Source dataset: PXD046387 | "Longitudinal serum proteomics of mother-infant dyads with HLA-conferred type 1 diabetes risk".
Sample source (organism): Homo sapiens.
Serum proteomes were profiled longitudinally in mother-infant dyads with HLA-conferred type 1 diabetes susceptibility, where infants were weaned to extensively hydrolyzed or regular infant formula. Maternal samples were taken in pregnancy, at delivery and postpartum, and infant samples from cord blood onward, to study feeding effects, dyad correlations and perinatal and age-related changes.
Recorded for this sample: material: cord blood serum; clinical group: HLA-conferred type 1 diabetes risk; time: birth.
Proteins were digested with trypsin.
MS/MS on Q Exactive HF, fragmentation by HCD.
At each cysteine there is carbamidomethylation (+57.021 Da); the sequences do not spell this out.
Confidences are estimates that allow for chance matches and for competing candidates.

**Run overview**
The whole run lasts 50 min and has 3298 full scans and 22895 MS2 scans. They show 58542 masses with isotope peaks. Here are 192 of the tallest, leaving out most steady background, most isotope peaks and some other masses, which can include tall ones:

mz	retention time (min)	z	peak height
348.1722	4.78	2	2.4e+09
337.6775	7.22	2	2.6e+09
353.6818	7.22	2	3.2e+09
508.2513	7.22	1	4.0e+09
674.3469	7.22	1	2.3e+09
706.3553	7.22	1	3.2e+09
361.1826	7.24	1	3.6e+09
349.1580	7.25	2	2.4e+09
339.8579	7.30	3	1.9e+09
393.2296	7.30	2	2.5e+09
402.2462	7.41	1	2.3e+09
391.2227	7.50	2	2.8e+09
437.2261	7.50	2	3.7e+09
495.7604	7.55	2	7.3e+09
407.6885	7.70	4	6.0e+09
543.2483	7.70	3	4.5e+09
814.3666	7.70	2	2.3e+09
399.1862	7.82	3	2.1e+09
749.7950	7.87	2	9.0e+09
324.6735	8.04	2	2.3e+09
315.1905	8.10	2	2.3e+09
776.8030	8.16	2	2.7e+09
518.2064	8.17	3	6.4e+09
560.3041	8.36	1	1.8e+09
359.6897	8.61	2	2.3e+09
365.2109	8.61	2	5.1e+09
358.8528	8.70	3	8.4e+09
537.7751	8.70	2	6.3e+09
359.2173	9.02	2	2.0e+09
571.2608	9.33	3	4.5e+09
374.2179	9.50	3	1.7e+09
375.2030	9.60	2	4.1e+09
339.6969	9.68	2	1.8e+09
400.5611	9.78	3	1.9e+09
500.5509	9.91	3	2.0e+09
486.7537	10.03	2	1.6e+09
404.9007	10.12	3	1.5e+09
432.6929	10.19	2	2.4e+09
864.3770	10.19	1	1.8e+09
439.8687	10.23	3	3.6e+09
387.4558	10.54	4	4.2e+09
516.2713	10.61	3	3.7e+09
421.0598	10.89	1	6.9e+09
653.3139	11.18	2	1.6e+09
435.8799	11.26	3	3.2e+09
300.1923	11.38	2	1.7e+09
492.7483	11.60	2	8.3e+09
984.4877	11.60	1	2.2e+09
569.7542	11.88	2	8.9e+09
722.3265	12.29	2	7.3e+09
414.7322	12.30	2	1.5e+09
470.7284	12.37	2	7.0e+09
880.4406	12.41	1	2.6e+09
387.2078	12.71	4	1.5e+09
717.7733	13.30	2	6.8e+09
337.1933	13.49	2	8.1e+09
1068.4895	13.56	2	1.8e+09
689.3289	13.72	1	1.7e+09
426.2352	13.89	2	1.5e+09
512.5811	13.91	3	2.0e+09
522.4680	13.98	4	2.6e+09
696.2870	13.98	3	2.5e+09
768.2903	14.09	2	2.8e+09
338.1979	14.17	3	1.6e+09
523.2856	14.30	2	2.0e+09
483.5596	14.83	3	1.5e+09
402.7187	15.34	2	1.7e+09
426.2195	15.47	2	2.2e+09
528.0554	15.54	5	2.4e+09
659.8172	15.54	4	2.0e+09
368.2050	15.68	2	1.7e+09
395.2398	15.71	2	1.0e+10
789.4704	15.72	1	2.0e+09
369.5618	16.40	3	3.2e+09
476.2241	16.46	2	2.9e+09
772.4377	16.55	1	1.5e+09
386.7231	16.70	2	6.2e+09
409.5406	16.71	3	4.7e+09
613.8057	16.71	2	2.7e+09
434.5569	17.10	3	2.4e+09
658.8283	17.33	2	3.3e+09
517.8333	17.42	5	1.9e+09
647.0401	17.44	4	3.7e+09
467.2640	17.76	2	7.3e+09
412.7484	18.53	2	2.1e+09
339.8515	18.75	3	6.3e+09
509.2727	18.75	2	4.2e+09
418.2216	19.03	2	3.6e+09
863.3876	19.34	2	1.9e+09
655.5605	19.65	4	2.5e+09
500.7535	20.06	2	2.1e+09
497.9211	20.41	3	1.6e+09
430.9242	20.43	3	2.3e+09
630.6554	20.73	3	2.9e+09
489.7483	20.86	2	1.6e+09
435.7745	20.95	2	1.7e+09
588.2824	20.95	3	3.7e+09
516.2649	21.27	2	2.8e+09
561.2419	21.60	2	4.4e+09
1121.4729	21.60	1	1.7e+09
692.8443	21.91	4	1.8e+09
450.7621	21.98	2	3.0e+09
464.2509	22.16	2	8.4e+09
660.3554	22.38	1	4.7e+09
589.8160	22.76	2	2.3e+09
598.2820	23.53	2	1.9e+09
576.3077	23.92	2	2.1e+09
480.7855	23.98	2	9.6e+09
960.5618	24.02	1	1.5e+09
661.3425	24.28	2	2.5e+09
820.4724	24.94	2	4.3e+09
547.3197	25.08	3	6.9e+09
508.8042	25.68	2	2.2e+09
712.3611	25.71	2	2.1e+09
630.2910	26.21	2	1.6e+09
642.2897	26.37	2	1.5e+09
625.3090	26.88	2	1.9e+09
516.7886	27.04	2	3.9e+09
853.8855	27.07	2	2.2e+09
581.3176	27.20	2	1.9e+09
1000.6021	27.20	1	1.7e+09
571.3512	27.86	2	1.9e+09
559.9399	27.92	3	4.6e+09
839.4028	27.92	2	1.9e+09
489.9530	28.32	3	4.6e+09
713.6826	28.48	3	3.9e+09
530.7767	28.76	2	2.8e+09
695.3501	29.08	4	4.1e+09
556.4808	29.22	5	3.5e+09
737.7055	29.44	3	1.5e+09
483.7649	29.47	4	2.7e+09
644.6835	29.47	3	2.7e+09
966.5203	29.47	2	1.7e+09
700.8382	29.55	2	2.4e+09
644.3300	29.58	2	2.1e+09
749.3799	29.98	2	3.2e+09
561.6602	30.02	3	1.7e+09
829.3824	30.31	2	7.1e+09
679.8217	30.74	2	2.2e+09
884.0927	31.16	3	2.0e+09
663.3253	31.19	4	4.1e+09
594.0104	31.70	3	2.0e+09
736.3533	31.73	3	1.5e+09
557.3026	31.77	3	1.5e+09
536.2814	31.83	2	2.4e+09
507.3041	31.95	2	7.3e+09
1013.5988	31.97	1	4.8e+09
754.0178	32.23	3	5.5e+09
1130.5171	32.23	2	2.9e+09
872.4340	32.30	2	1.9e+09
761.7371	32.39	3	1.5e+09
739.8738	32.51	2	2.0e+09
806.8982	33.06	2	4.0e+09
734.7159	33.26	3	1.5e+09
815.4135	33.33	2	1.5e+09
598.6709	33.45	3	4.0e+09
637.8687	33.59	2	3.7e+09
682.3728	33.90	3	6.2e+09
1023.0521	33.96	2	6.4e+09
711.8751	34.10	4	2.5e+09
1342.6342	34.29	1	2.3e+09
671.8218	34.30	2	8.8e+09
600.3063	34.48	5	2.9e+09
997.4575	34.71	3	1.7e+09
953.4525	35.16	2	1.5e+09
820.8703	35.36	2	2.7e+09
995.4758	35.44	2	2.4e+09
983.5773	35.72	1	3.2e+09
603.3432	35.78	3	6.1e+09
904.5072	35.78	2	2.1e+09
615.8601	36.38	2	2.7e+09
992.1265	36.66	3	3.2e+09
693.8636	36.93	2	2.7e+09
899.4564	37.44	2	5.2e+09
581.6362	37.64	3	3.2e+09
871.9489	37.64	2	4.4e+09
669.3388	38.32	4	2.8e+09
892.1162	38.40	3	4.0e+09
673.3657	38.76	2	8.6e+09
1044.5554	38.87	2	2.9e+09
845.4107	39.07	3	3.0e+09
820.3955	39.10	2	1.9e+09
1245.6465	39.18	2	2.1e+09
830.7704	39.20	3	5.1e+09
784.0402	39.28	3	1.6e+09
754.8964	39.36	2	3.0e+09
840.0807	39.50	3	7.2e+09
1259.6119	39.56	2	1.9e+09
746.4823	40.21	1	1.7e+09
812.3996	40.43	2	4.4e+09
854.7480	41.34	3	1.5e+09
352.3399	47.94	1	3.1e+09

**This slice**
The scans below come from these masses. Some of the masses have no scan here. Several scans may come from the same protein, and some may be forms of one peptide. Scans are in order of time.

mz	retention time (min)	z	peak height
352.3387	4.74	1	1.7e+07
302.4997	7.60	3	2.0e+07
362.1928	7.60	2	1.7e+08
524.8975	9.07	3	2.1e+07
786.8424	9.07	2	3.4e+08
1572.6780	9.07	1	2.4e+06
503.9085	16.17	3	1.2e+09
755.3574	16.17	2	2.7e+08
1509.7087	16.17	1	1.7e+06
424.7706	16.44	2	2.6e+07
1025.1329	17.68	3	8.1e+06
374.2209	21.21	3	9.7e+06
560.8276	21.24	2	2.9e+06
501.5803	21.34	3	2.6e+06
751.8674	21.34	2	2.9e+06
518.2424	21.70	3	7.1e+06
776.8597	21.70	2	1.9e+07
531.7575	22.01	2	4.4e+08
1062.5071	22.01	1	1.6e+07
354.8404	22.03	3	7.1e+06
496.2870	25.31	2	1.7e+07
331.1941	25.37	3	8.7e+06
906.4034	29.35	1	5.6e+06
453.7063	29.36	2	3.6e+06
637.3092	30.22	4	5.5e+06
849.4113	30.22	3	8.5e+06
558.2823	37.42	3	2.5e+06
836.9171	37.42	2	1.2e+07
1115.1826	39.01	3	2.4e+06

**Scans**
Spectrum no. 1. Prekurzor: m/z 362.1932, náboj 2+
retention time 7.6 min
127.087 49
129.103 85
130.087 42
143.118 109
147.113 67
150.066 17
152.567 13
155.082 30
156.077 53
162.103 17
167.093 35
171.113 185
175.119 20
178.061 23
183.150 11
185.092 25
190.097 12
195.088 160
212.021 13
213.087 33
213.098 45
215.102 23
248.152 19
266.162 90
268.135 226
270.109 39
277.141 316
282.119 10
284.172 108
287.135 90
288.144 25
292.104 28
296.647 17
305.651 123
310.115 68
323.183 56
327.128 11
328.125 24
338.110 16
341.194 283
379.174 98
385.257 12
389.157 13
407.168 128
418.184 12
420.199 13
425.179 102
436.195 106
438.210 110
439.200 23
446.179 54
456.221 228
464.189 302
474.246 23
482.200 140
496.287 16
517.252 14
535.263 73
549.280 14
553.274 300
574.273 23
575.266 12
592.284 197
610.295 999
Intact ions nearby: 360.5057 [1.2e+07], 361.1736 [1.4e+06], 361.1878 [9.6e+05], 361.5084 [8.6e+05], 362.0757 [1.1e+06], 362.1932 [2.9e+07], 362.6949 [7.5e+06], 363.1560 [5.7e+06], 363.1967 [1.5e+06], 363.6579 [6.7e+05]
Ion assignments: {"y1": 147.11, "y2": 284.17, "y3": 341.19, "y4": 456.22, "y5": 553.27, "y5++": 277.14, "y6": 610.30, "y6++": 305.65, "b2": 171.11, "y1-H2O": 129.10, "y1-NH3": 130.09, "y2-H2O": 266.16, "y3-H2O": 323.18, "y4-H2O": 438.21, "y5-H2O": 535.26, "y5-H2O++": 268.14, "y6-H2O": 592.28, "y6-H2O++": 296.65, "a2": 143.12, "int(GP-CO)": 127.09, "int(GP)": 155.08, "int(GH-CO)": 167.09, "int(PD-CO)": 185.09, "int(GH)": 195.09, "int(PD)": 213.09, "int(GPD)": 270.11, "int(DGH)": 310.12, "int(GPDG)": 327.13, "int(PDGH)": 407.17}
Leading candidate: IGPDGHK
Est. probability: 0.99
Other candidates: none found
From: Fibrinogen alpha chain (FGA, P02671)

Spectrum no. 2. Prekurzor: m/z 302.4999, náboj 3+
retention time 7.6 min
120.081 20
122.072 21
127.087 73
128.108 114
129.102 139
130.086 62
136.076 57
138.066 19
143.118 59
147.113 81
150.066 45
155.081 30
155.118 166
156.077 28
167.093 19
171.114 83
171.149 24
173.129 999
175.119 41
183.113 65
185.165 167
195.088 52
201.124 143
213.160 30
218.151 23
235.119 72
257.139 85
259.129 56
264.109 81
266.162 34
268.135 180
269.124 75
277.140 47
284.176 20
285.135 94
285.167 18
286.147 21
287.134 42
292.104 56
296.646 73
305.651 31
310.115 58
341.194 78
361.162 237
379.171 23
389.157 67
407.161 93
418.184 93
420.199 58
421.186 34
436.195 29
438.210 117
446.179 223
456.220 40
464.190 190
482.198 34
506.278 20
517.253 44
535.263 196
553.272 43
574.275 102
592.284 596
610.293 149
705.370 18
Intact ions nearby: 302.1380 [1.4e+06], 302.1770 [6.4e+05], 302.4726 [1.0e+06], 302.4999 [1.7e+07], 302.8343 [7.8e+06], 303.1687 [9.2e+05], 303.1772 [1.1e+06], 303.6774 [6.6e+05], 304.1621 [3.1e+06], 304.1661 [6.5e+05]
Ion assignments: nothing assigned
Leading candidate: unassigned

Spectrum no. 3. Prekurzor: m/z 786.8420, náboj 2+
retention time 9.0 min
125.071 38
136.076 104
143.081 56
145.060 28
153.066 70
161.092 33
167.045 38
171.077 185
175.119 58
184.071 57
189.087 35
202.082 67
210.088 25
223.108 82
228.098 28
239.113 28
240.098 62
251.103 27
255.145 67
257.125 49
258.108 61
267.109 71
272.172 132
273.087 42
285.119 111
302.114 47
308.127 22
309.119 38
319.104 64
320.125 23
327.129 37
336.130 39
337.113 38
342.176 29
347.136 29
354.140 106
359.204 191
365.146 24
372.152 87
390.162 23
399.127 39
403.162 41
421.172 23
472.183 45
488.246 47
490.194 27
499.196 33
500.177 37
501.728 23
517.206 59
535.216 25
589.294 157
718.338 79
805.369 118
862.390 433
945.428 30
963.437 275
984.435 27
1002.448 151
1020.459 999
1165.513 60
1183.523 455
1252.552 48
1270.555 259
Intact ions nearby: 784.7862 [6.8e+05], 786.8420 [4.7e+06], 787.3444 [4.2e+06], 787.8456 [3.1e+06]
Ion assignments: {"y1": 175.12, "y2": 272.17, "y3": 359.20, "y4": 488.25, "y5": 589.29, "y6": 718.34, "y7": 805.37, "y8": 862.39, "y9": 963.44, "y10": 1020.46, "y11": 1183.52, "y12": 1270.56, "b3": 202.08, "b5": 390.16, "y2-NH3": 255.15, "y3-NH3": 342.18, "y9-H2O": 945.43, "y10-H2O": 1002.45, "y10-H2O++": 501.73, "y11-H2O": 1165.51, "y12-H2O": 1252.55, "b3-H2O": 184.07, "b4-H2O": 285.12, "b5-H2O": 372.15, "b6-H2O": 535.22, "int(GS)": 145.06, "int(ST-CO)": 161.09, "int(ST-H2O)": 171.08, "int(ST)": 189.09, "int(SY-CO)": 223.11, "int(SY)": 251.10, "imm. Y": 136.08}
Leading candidate: GGSTSYGTGSETESPR
Est. probability: 0.99
Other candidates: none found
From: Fibrinogen alpha chain (FGA, P02671)

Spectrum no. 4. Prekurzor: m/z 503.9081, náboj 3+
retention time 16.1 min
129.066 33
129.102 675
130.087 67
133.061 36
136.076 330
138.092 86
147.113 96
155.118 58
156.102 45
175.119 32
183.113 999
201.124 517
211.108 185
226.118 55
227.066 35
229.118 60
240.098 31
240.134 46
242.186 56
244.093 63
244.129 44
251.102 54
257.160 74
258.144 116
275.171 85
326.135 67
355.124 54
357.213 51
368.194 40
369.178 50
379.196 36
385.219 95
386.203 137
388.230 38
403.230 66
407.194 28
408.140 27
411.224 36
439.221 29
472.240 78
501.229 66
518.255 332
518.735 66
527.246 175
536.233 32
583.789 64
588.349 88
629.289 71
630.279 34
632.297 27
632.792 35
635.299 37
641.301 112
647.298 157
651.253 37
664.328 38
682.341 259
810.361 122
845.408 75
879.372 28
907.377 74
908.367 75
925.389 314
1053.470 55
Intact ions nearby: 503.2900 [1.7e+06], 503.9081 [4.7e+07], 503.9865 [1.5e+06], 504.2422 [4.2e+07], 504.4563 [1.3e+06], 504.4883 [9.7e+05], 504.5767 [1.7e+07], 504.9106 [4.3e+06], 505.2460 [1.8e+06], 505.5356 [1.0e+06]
Ion assignments: {"y1": 147.11, "y2": 275.17, "y2++": 138.09, "y3": 403.23, "y4": 518.26, "y5": 647.30, "y6": 810.36, "y7": 925.39, "y8++": 527.25, "y9++": 583.79, "y10++": 641.30, "b2": 229.12, "y1-H2O": 129.10, "y1-NH3": 130.09, "y2-H2O": 257.16, "y2-NH3": 258.14, "y3-H2O": 385.22, "y3-NH3": 386.20, "y4-NH3": 501.23, "y5-H2O": 629.29, "y5-NH3": 630.28, "y7-H2O": 907.38, "y7-NH3": 908.37, "y8-NH3++": 518.74, "y10-H2O++": 632.30, "y10-NH3++": 632.79, "b2-H2O": 211.11, "b3-H2O": 326.14, "b4-H2O": 439.22, "b6-H2O": 682.34, "b7-H2O": 845.41, "a2": 201.12, "int(LK)": 242.19, "int(DQ)": 244.09, "int(KD)": 244.13, "int(DLK)": 357.21, "int(KDY)": 407.19, "int(DYE)": 408.14, "int(DLKD)": 472.24, "int(KDYE)": 536.23, "imm. Y": 136.08}
Leading candidate: EVDLKDYEDQQK
Est. probability: 0.99
Other candidates: none found
From: Fibrinogen alpha chain (FGA, P02671)

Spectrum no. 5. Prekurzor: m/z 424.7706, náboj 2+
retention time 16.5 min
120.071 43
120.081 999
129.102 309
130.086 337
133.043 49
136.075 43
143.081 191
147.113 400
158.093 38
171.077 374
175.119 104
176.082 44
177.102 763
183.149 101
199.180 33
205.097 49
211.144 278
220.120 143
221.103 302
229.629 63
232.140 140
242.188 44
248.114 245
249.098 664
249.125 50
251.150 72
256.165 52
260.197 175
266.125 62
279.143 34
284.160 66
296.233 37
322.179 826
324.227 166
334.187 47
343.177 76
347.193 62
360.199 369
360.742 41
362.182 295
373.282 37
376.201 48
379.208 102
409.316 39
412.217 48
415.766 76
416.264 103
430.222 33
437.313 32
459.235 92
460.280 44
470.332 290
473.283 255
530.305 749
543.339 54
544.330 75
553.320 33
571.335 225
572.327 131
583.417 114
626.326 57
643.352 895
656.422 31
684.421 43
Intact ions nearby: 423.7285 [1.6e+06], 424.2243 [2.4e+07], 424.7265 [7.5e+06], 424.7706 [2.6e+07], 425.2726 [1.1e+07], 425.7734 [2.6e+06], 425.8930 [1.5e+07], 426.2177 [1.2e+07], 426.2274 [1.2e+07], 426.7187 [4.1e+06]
Ion assignments: {"y1": 147.11, "y2": 260.20, "y3": 373.28, "y4": 470.33, "y5": 583.42, "y6++": 360.74, "b2": 266.13, "b3": 379.21, "y1-H2O": 129.10, "y1-NH3": 130.09, "y2-H2O": 242.19, "b2-H2O": 248.11, "b2-NH3": 249.10, "b3-NH3": 362.18, "b4-NH3": 459.24, "b4-H2O++": 229.63, "b5-H2O": 571.34, "b6-H2O": 684.42, "prec-H2O++": 415.77, "int(LPL)": 324.23, "int(LPLI)": 437.31}
Leading candidate: QHLPLIK
Est. probability: 0.99
Other candidates: none found
From: Fibrinogen alpha chain (FGA, P02671)

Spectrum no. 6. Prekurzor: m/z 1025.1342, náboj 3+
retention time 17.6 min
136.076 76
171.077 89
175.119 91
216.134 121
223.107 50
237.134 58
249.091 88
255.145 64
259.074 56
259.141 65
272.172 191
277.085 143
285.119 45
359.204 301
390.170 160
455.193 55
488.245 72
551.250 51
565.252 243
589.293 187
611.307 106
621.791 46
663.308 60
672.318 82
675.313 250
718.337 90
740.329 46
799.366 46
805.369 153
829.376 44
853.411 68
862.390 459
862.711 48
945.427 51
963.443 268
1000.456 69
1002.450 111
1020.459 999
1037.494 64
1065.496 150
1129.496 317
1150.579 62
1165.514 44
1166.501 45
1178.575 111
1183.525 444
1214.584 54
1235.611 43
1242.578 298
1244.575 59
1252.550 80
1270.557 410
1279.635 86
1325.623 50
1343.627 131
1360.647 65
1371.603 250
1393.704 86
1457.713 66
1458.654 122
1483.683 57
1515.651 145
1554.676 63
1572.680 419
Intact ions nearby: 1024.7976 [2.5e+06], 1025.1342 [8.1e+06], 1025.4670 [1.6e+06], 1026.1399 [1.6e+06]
Ion assignments: {"y1": 175.12, "y2": 272.17, "y3": 359.20, "y4": 488.25, "y5": 589.29, "y6": 718.34, "y7": 805.37, "y8": 862.39, "y9": 963.44, "y10": 1020.46, "y11": 1183.53, "y12": 1270.56, "y13": 1371.60, "y15": 1515.65, "y16": 1572.68, "b2": 277.09, "b3": 390.17, "b5": 675.31, "b9": 1000.46, "b10": 1129.50, "b10++": 565.25, "b11": 1242.58, "b11++": 621.79, "b12": 1343.63, "b12++": 672.32, "y2-NH3": 255.15, "y9-H2O": 945.43, "y10-H2O": 1002.45, "y11-H2O": 1165.51, "y11-NH3": 1166.50, "y12-H2O": 1252.55, "y16-H2O": 1554.68, "b2-H2O": 259.07, "b10-CH4SO": 1065.50, "b11-CH4SO": 1178.58, "b12-CH4SO": 1279.64, "b12-H2O": 1325.62, "b12-H2O++": 663.31, "a2": 249.09, "a11": 1214.58, "imm. Y": 136.08}
Leading candidate: M(+15.99)ELERPGGNEITRGGSTSYGTGSETESPR picked at isotope +2
Est. probability: 0.90
Other candidates: none found
From: Fibrinogen alpha chain (FGA, P02671)

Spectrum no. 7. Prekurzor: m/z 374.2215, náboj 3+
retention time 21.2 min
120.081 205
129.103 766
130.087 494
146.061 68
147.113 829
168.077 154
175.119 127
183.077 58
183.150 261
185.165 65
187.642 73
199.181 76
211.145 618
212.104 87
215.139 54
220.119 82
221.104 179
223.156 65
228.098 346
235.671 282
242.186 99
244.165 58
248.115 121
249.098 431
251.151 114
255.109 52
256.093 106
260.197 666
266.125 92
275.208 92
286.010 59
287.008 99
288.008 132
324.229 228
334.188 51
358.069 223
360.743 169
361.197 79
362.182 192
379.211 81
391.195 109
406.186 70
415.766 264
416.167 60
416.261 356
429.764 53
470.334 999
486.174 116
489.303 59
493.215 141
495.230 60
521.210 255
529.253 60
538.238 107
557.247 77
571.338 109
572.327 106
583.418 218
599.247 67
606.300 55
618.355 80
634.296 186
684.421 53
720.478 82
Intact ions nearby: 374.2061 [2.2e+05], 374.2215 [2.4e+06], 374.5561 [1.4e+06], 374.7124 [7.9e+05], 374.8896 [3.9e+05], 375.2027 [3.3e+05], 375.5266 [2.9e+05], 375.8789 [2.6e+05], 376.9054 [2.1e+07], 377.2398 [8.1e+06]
Relative to scan 5, this peptide measures about 272.12 Da heavier. Shared peaks include that scan's y1, y2, y4, y5 and y6++. Moved by the same mass: that scan's b2 to 538.24 (b4 here).
Ion assignments: {"y1": 147.11, "y2": 260.20, "y4": 470.33, "y4++": 235.67, "y5": 583.42, "y6": 720.48, "y6++": 360.74, "b4": 538.24, "y1-H2O": 129.10, "y1-NH3": 130.09, "y2-H2O": 242.19, "y7-NH3++": 416.26, "b2-H2O": 255.11, "b2-NH3": 256.09, "b4-NH3": 521.21, "b5-NH3": 634.30, "int(LP-CO)": 183.15, "int(LP)": 211.15, "int(HL-CO)": 223.16, "int(HL)": 251.15, "int(QH)": 266.13, "int(LPL)": 324.23, "int(QHL)": 379.21}
Leading candidate: DR(+0.98)QHLPLIK
Est. probability: 0.90
Other candidates: none found
From: Fibrinogen alpha chain (FGA, P02671)

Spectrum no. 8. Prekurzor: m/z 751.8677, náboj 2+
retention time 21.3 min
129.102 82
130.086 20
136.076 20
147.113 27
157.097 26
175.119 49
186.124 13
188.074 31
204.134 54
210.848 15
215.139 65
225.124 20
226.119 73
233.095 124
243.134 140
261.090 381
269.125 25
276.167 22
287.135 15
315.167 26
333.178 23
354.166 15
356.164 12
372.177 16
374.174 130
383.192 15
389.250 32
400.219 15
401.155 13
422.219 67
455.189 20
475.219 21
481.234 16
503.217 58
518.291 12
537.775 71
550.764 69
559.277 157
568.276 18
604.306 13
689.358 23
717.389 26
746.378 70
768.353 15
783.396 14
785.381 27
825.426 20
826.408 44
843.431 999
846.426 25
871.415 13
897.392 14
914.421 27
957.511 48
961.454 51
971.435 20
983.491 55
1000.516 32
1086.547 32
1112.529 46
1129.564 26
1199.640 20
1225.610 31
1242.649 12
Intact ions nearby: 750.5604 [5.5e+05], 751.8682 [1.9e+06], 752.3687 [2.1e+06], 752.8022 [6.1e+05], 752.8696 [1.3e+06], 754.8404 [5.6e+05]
Ion assignments: {"y1": 175.12, "y2": 276.17, "y3": 389.25, "y4": 518.29, "y6": 689.36, "y7": 746.38, "y8": 843.43, "y8++": 422.22, "y9": 1000.52, "y10": 1129.56, "y11": 1242.65, "b2": 261.09, "b3": 374.17, "b4": 503.22, "y8-H2O": 825.43, "y8-NH3": 826.41, "y9-NH3": 983.49, "y10-NH3": 1112.53, "y11-NH3": 1225.61, "b3-H2O": 356.16, "a2": 233.10, "a4": 475.22, "int(IT)": 215.14, "int(EL-H2O)": 225.12, "int(EL)": 243.13, "int(ER(+0.98)-H2O)": 269.13, "int(ER(+0.98))": 287.14, "int(ELE-H2O)": 354.17, "int(ELE)": 372.18, "int(LER(+0.98))": 400.22, "int(PGGNE)": 455.19, "int(PGGNEI)": 568.28}
Leading candidate: MELER(+0.98)PGGNEITR
Est. probability: 0.90
Other candidates: none found
From: Fibrinogen alpha chain (FGA, P02671)

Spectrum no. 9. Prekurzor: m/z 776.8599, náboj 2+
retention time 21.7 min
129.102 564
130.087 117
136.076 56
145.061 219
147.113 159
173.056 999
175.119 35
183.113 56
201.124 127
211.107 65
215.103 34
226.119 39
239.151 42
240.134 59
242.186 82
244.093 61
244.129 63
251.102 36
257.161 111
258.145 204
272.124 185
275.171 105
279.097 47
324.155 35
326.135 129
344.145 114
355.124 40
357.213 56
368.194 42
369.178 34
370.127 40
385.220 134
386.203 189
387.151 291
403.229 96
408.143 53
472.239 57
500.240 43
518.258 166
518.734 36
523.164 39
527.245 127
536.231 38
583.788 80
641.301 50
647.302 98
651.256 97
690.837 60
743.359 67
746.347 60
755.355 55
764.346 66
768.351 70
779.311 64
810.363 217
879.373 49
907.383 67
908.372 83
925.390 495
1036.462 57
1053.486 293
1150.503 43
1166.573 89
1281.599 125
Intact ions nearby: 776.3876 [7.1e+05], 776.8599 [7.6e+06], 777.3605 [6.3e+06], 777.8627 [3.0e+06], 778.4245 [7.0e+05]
Against scan 4, the neutral mass is about 43.00 Da heavier. Shared peaks include scan 4's y3, y4, y5, y6, y7, y8++, y9++ and y10++. Moved by the same mass: that scan's b2 to 272.12.
Ion assignments: {"y1": 147.11, "y2": 275.17, "y3": 403.23, "y4": 518.26, "y5": 647.30, "y6": 810.36, "y7": 925.39, "y8": 1053.49, "y8++": 527.25, "y9": 1166.57, "y9++": 583.79, "y10": 1281.60, "y10++": 641.30, "y11++": 690.84, "b1": 173.06, "b2": 272.12, "b3": 387.15, "b4": 500.24, "b6": 743.36, "y1-H2O": 129.10, "y1-NH3": 130.09, "y2-H2O": 257.16, "y2-NH3": 258.15, "y3-H2O": 385.22, "y3-NH3": 386.20, "y7-H2O": 907.38, "y7-NH3": 908.37, "y8-NH3": 1036.46, "y8-NH3++": 518.73, "a1": 145.06, "a2": 244.13, "a4": 472.24, "prec-NH3++": 768.35, "int(VD)": 215.10, "int(LK)": 242.19, "int(DQ)": 244.09, "int(DY-CO)": 251.10, "int(DY)": 279.10, "int(DLK)": 357.21, "int(DYE)": 408.14, "int(DYED)": 523.16, "imm. Y": 136.08}
Leading candidate: (+43.01)-EVDLKDYEDQQK
Est. probability: 0.90
Other candidates: none found
From: Fibrinogen alpha chain (FGA, P02671)

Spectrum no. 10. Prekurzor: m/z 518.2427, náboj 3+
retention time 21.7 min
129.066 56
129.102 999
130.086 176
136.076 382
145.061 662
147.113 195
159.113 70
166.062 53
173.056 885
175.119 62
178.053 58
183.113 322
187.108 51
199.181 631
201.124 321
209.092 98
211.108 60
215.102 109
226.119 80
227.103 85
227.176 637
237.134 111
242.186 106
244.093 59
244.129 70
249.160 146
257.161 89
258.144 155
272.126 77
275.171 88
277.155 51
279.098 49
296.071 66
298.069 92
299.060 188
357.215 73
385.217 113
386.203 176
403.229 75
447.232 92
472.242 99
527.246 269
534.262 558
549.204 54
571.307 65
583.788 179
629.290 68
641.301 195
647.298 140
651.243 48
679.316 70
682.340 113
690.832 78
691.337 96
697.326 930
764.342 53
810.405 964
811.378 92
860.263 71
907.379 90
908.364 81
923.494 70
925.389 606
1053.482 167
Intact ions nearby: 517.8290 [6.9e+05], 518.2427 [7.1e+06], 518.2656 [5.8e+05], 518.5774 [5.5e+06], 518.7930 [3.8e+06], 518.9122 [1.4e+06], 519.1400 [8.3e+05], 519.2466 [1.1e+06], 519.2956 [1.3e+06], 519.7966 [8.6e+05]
The same neutral mass as scan 9, in a different charge state and at about the same time. Shared peaks include that scan's y3, y5, y7, y8, y8++, y9++, y10++ and y11++.
Ion assignments: {"y1": 147.11, "y2": 275.17, "y3": 403.23, "y5": 647.30, "y7": 925.39, "y8": 1053.48, "y8++": 527.25, "y9++": 583.79, "y10++": 641.30, "y11++": 690.83, "b1": 173.06, "b2": 272.13, "y1-H2O": 129.10, "y1-NH3": 130.09, "y2-H2O": 257.16, "y2-NH3": 258.14, "y3-H2O": 385.22, "y3-NH3": 386.20, "y5-H2O": 629.29, "y7-H2O": 907.38, "y7-NH3": 908.36, "a1": 145.06, "a2": 244.13, "int(DLK)": 357.22, "int(DLKD)": 472.24, "imm. Y": 136.08, "y11++ iso1": 691.34}
Leading candidate: (+43.01)-EVDLKDYEDQQK
Est. probability: 0.90
Other candidates: none found
From: Fibrinogen alpha chain (FGA, P02671)

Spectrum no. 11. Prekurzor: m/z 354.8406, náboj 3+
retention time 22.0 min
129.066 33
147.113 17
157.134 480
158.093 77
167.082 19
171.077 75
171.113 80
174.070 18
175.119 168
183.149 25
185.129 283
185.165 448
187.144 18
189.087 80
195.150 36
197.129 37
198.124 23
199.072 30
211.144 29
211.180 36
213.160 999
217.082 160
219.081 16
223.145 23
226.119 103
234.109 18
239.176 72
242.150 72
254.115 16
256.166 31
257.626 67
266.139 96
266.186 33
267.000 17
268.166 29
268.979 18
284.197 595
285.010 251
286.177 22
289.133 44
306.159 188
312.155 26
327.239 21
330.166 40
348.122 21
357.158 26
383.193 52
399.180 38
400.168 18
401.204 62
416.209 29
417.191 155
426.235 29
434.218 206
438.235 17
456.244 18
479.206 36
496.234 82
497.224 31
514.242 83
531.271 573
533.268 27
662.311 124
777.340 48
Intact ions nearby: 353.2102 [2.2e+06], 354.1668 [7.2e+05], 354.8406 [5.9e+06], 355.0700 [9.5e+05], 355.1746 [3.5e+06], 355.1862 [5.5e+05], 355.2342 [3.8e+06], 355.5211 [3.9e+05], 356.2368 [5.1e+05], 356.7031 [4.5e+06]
Ion assignments: {"y1": 175.12, "y2": 306.16, "y3": 434.22, "y4": 531.27, "y4++": 266.14, "y5": 662.31, "y6": 777.34, "y8++": 496.23, "b2": 185.13, "b3": 286.18, "b4": 401.20, "y1-NH3": 158.09, "y2-NH3": 289.13, "y3-H2O": 416.21, "y3-NH3": 417.19, "y4-NH3++": 257.63, "b3-H2O": 268.17, "b4-H2O": 383.19, "a2": 157.13, "int(TD-CO)": 189.09, "int(PQ-CO)": 198.12, "int(TD-H2O)": 199.07, "int(TD)": 217.08, "int(PQ)": 226.12, "int(LTD-H2O)": 312.16, "int(LTD)": 330.17, "int(TDM)": 348.12, "int(MPQ)": 357.16}
Leading candidate: ALTDMPQMR
Est. probability: 0.99
Other candidates: none found
From: Fibrinogen alpha chain (FGA, P02671)

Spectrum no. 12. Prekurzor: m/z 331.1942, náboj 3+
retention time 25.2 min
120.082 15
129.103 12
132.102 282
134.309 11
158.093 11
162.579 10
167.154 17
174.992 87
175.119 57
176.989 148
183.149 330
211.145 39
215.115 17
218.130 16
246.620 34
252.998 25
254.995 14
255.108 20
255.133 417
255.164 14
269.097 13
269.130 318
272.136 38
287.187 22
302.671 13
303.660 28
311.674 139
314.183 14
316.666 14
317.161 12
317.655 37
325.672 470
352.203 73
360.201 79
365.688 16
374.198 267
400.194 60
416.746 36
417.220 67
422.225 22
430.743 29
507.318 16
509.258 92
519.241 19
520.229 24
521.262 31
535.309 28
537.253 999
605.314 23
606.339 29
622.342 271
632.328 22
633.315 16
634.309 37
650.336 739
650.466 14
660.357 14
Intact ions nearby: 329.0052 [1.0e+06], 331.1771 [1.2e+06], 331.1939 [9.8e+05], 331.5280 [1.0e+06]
Ion assignments: {"y1": 132.10, "b2": 272.14, "b3": 400.19, "b4": 537.25, "b4++": 269.13, "b5": 650.34, "b5++": 325.67, "b6++": 374.20, "b7++": 430.74, "b2-NH3": 255.11, "b4-H2O": 519.24, "b4-NH3": 520.23, "b5-H2O": 632.33, "b5-NH3": 633.32, "b5-H2O++": 316.67, "b5-NH3++": 317.16, "b6-NH3++": 365.69, "b7-NH3++": 422.23, "a4": 509.26, "a5": 622.34, "int(LP-CO)": 183.15, "int(LP)": 211.15, "int(RQHL)": 535.31}
Leading candidate: DRQHLPLI
Est. probability: 0.99
Other candidates: none found
From: Fibrinogen alpha chain (FGA, P02671)

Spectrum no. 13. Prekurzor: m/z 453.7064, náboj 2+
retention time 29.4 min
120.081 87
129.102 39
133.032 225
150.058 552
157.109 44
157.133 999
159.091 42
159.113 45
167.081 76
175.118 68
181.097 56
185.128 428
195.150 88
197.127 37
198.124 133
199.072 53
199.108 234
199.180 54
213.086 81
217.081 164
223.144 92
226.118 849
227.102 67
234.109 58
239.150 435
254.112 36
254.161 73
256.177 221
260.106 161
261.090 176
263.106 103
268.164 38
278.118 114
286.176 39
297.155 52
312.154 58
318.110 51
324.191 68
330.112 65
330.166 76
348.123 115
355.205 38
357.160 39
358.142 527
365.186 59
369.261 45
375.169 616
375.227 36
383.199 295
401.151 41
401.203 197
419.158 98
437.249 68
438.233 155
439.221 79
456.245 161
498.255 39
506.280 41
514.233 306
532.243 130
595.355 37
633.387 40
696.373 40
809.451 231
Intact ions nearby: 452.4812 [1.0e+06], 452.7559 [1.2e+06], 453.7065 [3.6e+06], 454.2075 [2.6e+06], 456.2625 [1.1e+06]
Relative to scan 11, the neutral mass is about 156.10 Da lighter. The peaks in common include that scan's b2, b3 and b4. Shifted by that mass: that scan's y2 to 150.06 (y1 here), y3 to 278.12 (y2 here), y4 to 375.17 (y3 here).
Ion assignments: {"y1": 150.06, "y2": 278.12, "y3": 375.17, "b2": 185.13, "b3": 286.18, "b4": 401.20, "b5": 532.24, "y2-H2O": 260.11, "y2-NH3": 261.09, "y3-H2O": 357.16, "y3-NH3": 358.14, "b3-H2O": 268.16, "b5-H2O": 514.23, "a2": 157.13, "int(PQ-CO)": 198.12, "int(TD-H2O)": 199.07, "int(TD)": 217.08, "int(PQ)": 226.12, "int(LTD-H2O)": 312.15, "int(TDM-H2O)": 330.11, "int(LTD)": 330.17, "int(TDM)": 348.12}
Leading candidate: ALTDMPQM
Est. probability: 0.99
Other candidates: none found
From: Fibrinogen alpha chain (FGA, P02671)

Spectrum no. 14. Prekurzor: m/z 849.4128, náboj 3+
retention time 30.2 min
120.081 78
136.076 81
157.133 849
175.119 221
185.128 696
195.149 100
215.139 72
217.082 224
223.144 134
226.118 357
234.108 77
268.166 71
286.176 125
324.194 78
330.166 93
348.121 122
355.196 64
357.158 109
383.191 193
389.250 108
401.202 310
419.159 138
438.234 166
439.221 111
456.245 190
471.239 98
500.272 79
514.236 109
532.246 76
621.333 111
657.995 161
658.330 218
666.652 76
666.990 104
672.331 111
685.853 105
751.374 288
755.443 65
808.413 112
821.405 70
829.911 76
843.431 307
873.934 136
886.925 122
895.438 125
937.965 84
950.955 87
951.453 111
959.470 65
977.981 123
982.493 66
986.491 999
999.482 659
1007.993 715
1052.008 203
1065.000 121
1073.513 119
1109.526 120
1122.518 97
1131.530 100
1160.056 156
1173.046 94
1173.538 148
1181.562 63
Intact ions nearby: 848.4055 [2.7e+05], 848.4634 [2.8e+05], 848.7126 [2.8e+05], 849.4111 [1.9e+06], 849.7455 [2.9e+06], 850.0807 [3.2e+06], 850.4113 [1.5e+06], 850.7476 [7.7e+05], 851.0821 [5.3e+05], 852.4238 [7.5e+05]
Relative to scan 8, this peptide measures about 1043.50 Da heavier. The peaks in common include scan 8's y1, y3 and y8.
Ion assignments: {"y1": 175.12, "y3": 389.25, "y8": 843.43, "y9++": 500.27, "y11++": 621.33, "y12++": 685.85, "y13++": 751.37, "y14++": 829.91, "y15++": 895.44, "y16++": 959.47, "y17++": 1007.99, "y18++": 1073.51, "b2": 185.13, "b3": 286.18, "b4": 401.20, "b5": 532.25, "y6-NH3": 672.33, "y14-NH3++": 821.41, "y15-NH3++": 886.93, "y16-NH3++": 950.96, "y17-NH3++": 999.48, "y18-NH3++": 1065.00, "y19-NH3++": 1122.52, "y20-NH3++": 1173.05, "b3-H2O": 268.17, "b4-H2O": 383.19, "b5-H2O": 514.24, "a2": 157.13, "int(LT)": 215.14, "int(TD)": 217.08, "int(PQ)": 226.12, "int(LTD)": 330.17, "int(TDM)": 348.12, "int(MPQ)": 357.16, "y16-NH3++ iso1": 951.45, "y20-NH3++ iso1": 1173.54}
Leading candidate: ALTDMPQMR(+0.98)MELERPGGNEITR
Est. probability: 0.90
Other candidates: none found
From: Fibrinogen alpha chain (FGA, P02671)

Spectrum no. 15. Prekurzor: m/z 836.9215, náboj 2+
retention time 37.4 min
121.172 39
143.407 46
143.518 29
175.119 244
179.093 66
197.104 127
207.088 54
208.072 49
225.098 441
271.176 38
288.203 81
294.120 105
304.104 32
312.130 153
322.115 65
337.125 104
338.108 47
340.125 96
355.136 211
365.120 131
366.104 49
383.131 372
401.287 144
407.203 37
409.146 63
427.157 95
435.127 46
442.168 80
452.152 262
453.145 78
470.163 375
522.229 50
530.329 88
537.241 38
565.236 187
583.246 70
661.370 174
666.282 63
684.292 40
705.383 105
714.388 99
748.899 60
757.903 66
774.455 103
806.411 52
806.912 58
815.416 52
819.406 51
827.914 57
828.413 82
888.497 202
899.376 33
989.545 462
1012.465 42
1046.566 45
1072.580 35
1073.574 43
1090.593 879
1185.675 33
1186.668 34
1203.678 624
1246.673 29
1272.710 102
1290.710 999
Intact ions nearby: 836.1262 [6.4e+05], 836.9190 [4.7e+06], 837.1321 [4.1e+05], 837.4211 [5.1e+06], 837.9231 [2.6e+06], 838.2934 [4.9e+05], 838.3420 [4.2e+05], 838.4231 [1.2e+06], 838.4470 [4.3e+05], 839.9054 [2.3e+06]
Ion assignments: {"y1": 175.12, "y2": 288.20, "y3": 401.29, "y4": 530.33, "y5": 661.37, "y6": 774.46, "y7": 888.50, "y8": 989.55, "y9": 1090.59, "y10": 1203.68, "y11": 1290.71, "y12++": 714.39, "y13++": 757.90, "b3": 383.13, "b4": 470.16, "b5": 583.25, "b6": 684.29, "b9": 1012.47, "y2-NH3": 271.18, "y9-H2O": 1072.58, "y9-NH3": 1073.57, "y10-H2O": 1185.68, "y12-H2O++": 705.38, "y13-H2O++": 748.90, "b3-H2O": 365.12, "b4-H2O": 452.15, "b5-H2O": 565.24, "b6-H2O": 666.28, "a3": 355.14, "a4": 442.17, "prec-H2O++": 827.91, "prec-NH3++": 828.41, "int(SH-CO)": 197.10, "int(SH-H2O)": 207.09, "int(SH)": 225.10, "int(SHS-H2O)": 294.12, "int(SHS)": 312.13}
Leading candidate: (+43.01)-DSHSLTTNIMEILR
Est. probability: 0.90
Other candidates: none found
From: Fibrinogen alpha chain (FGA, P02671)

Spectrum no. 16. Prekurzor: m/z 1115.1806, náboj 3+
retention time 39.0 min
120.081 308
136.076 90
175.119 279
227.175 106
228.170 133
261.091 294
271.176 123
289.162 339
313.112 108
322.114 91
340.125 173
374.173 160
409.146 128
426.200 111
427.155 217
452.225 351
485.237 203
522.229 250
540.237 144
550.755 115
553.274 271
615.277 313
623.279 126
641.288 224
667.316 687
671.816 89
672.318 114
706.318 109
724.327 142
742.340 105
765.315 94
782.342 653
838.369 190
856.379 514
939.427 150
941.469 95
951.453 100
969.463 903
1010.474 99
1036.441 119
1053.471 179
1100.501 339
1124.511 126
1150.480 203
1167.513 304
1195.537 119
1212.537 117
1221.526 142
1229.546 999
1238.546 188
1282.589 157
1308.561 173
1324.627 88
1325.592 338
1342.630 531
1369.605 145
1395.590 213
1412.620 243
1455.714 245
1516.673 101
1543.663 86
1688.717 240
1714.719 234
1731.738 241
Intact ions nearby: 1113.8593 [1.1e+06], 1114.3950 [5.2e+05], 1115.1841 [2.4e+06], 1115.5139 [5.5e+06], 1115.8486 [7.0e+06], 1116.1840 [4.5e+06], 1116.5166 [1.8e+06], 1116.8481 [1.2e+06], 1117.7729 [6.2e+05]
Ion assignments: {"y1": 175.12, "y2": 289.16, "y3": 452.23, "y4": 553.27, "y5": 667.32, "y6": 782.34, "y8": 1053.47, "y9": 1167.51, "y10": 1238.55, "y11": 1325.59, "y12": 1412.62, "y15": 1731.74, "b3": 340.13, "b4": 427.16, "b5": 540.24, "b6": 641.29, "b7": 742.34, "b8": 856.38, "b9": 969.46, "b9++": 485.24, "b10": 1100.50, "b10++": 550.76, "b11": 1229.55, "b11++": 615.28, "b12": 1342.63, "b12++": 671.82, "b13": 1455.71, "y6-NH3": 765.32, "y8-NH3": 1036.44, "y9-NH3": 1150.48, "y10-NH3": 1221.53, "y11-NH3": 1308.56, "y12-NH3": 1395.59, "y15-NH3": 1714.72, "b3-H2O": 322.11, "b4-H2O": 409.15, "b5-H2O": 522.23, "b6-H2O": 623.28, "b7-H2O": 724.33, "b8-H2O": 838.37, "b9-H2O": 951.45, "b12-H2O": 1324.63, "a9": 941.47, "int(IL)": 227.18, "int(ME)": 261.09, "int(IME)": 374.17, "imm. F": 120.08, "imm. Y": 136.08, "b12++ iso1": 672.32}
Leading candidate: DSHSLTTNIMEILRGDFSSANN(+0.98)RDNTYNR picked at isotope +1
Est. probability: 0.85
Other candidates: none found
From: Fibrinogen alpha chain (FGA, P02671)

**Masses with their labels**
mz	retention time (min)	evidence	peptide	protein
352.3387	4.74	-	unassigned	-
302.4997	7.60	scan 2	unassigned	-
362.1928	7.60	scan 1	IGPDGHK	FGA
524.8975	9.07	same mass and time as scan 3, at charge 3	GGSTSYGTGSETESPR	FGA
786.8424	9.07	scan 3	GGSTSYGTGSETESPR	FGA
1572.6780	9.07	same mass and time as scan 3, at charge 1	GGSTSYGTGSETESPR	FGA
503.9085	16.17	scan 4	EVDLKDYEDQQK	FGA
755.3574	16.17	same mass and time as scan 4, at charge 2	EVDLKDYEDQQK	FGA
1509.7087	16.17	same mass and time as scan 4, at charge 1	EVDLKDYEDQQK	FGA
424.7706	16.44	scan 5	QHLPLIK	FGA
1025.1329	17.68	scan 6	M(+15.99)ELERPGGNEITRGGSTSYGTGSETESPR picked at isotope +2	FGA
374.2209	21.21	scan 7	DR(+0.98)QHLPLIK	FGA
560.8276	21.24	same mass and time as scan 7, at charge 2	DR(+0.98)QHLPLIK	FGA
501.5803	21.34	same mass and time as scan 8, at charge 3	MELER(+0.98)PGGNEITR	FGA
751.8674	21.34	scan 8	MELER(+0.98)PGGNEITR	FGA
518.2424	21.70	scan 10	(+43.01)-EVDLKDYEDQQK	FGA
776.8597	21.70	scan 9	(+43.01)-EVDLKDYEDQQK	FGA
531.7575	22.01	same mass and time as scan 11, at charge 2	ALTDMPQMR	FGA
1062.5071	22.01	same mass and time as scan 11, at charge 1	ALTDMPQMR	FGA
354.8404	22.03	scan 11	ALTDMPQMR	FGA
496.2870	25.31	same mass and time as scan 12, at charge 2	DRQHLPLI	FGA
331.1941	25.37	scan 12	DRQHLPLI	FGA
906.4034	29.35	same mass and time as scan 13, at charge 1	ALTDMPQM	FGA
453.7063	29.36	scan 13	ALTDMPQM	FGA
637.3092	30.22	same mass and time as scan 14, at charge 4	ALTDMPQMR(+0.98)MELERPGGNEITR	FGA
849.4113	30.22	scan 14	ALTDMPQMR(+0.98)MELERPGGNEITR	FGA
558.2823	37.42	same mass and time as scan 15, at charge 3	(+43.01)-DSHSLTTNIMEILR	FGA
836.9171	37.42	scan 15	(+43.01)-DSHSLTTNIMEILR	FGA
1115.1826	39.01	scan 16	DSHSLTTNIMEILRGDFSSANN(+0.98)RDNTYNR picked at isotope +1	FGA

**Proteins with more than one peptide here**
- Scans 1, 3, 4, 5, 6, 7, 8, 9, 10, 11, 12, 13, 14, 15 and 16: 13 peptides of Fibrinogen alpha chain (FGA, P02671). These scans cover residues 101-129, 191-202, 217-225, 250-287 and 470-476 of its 866 residues.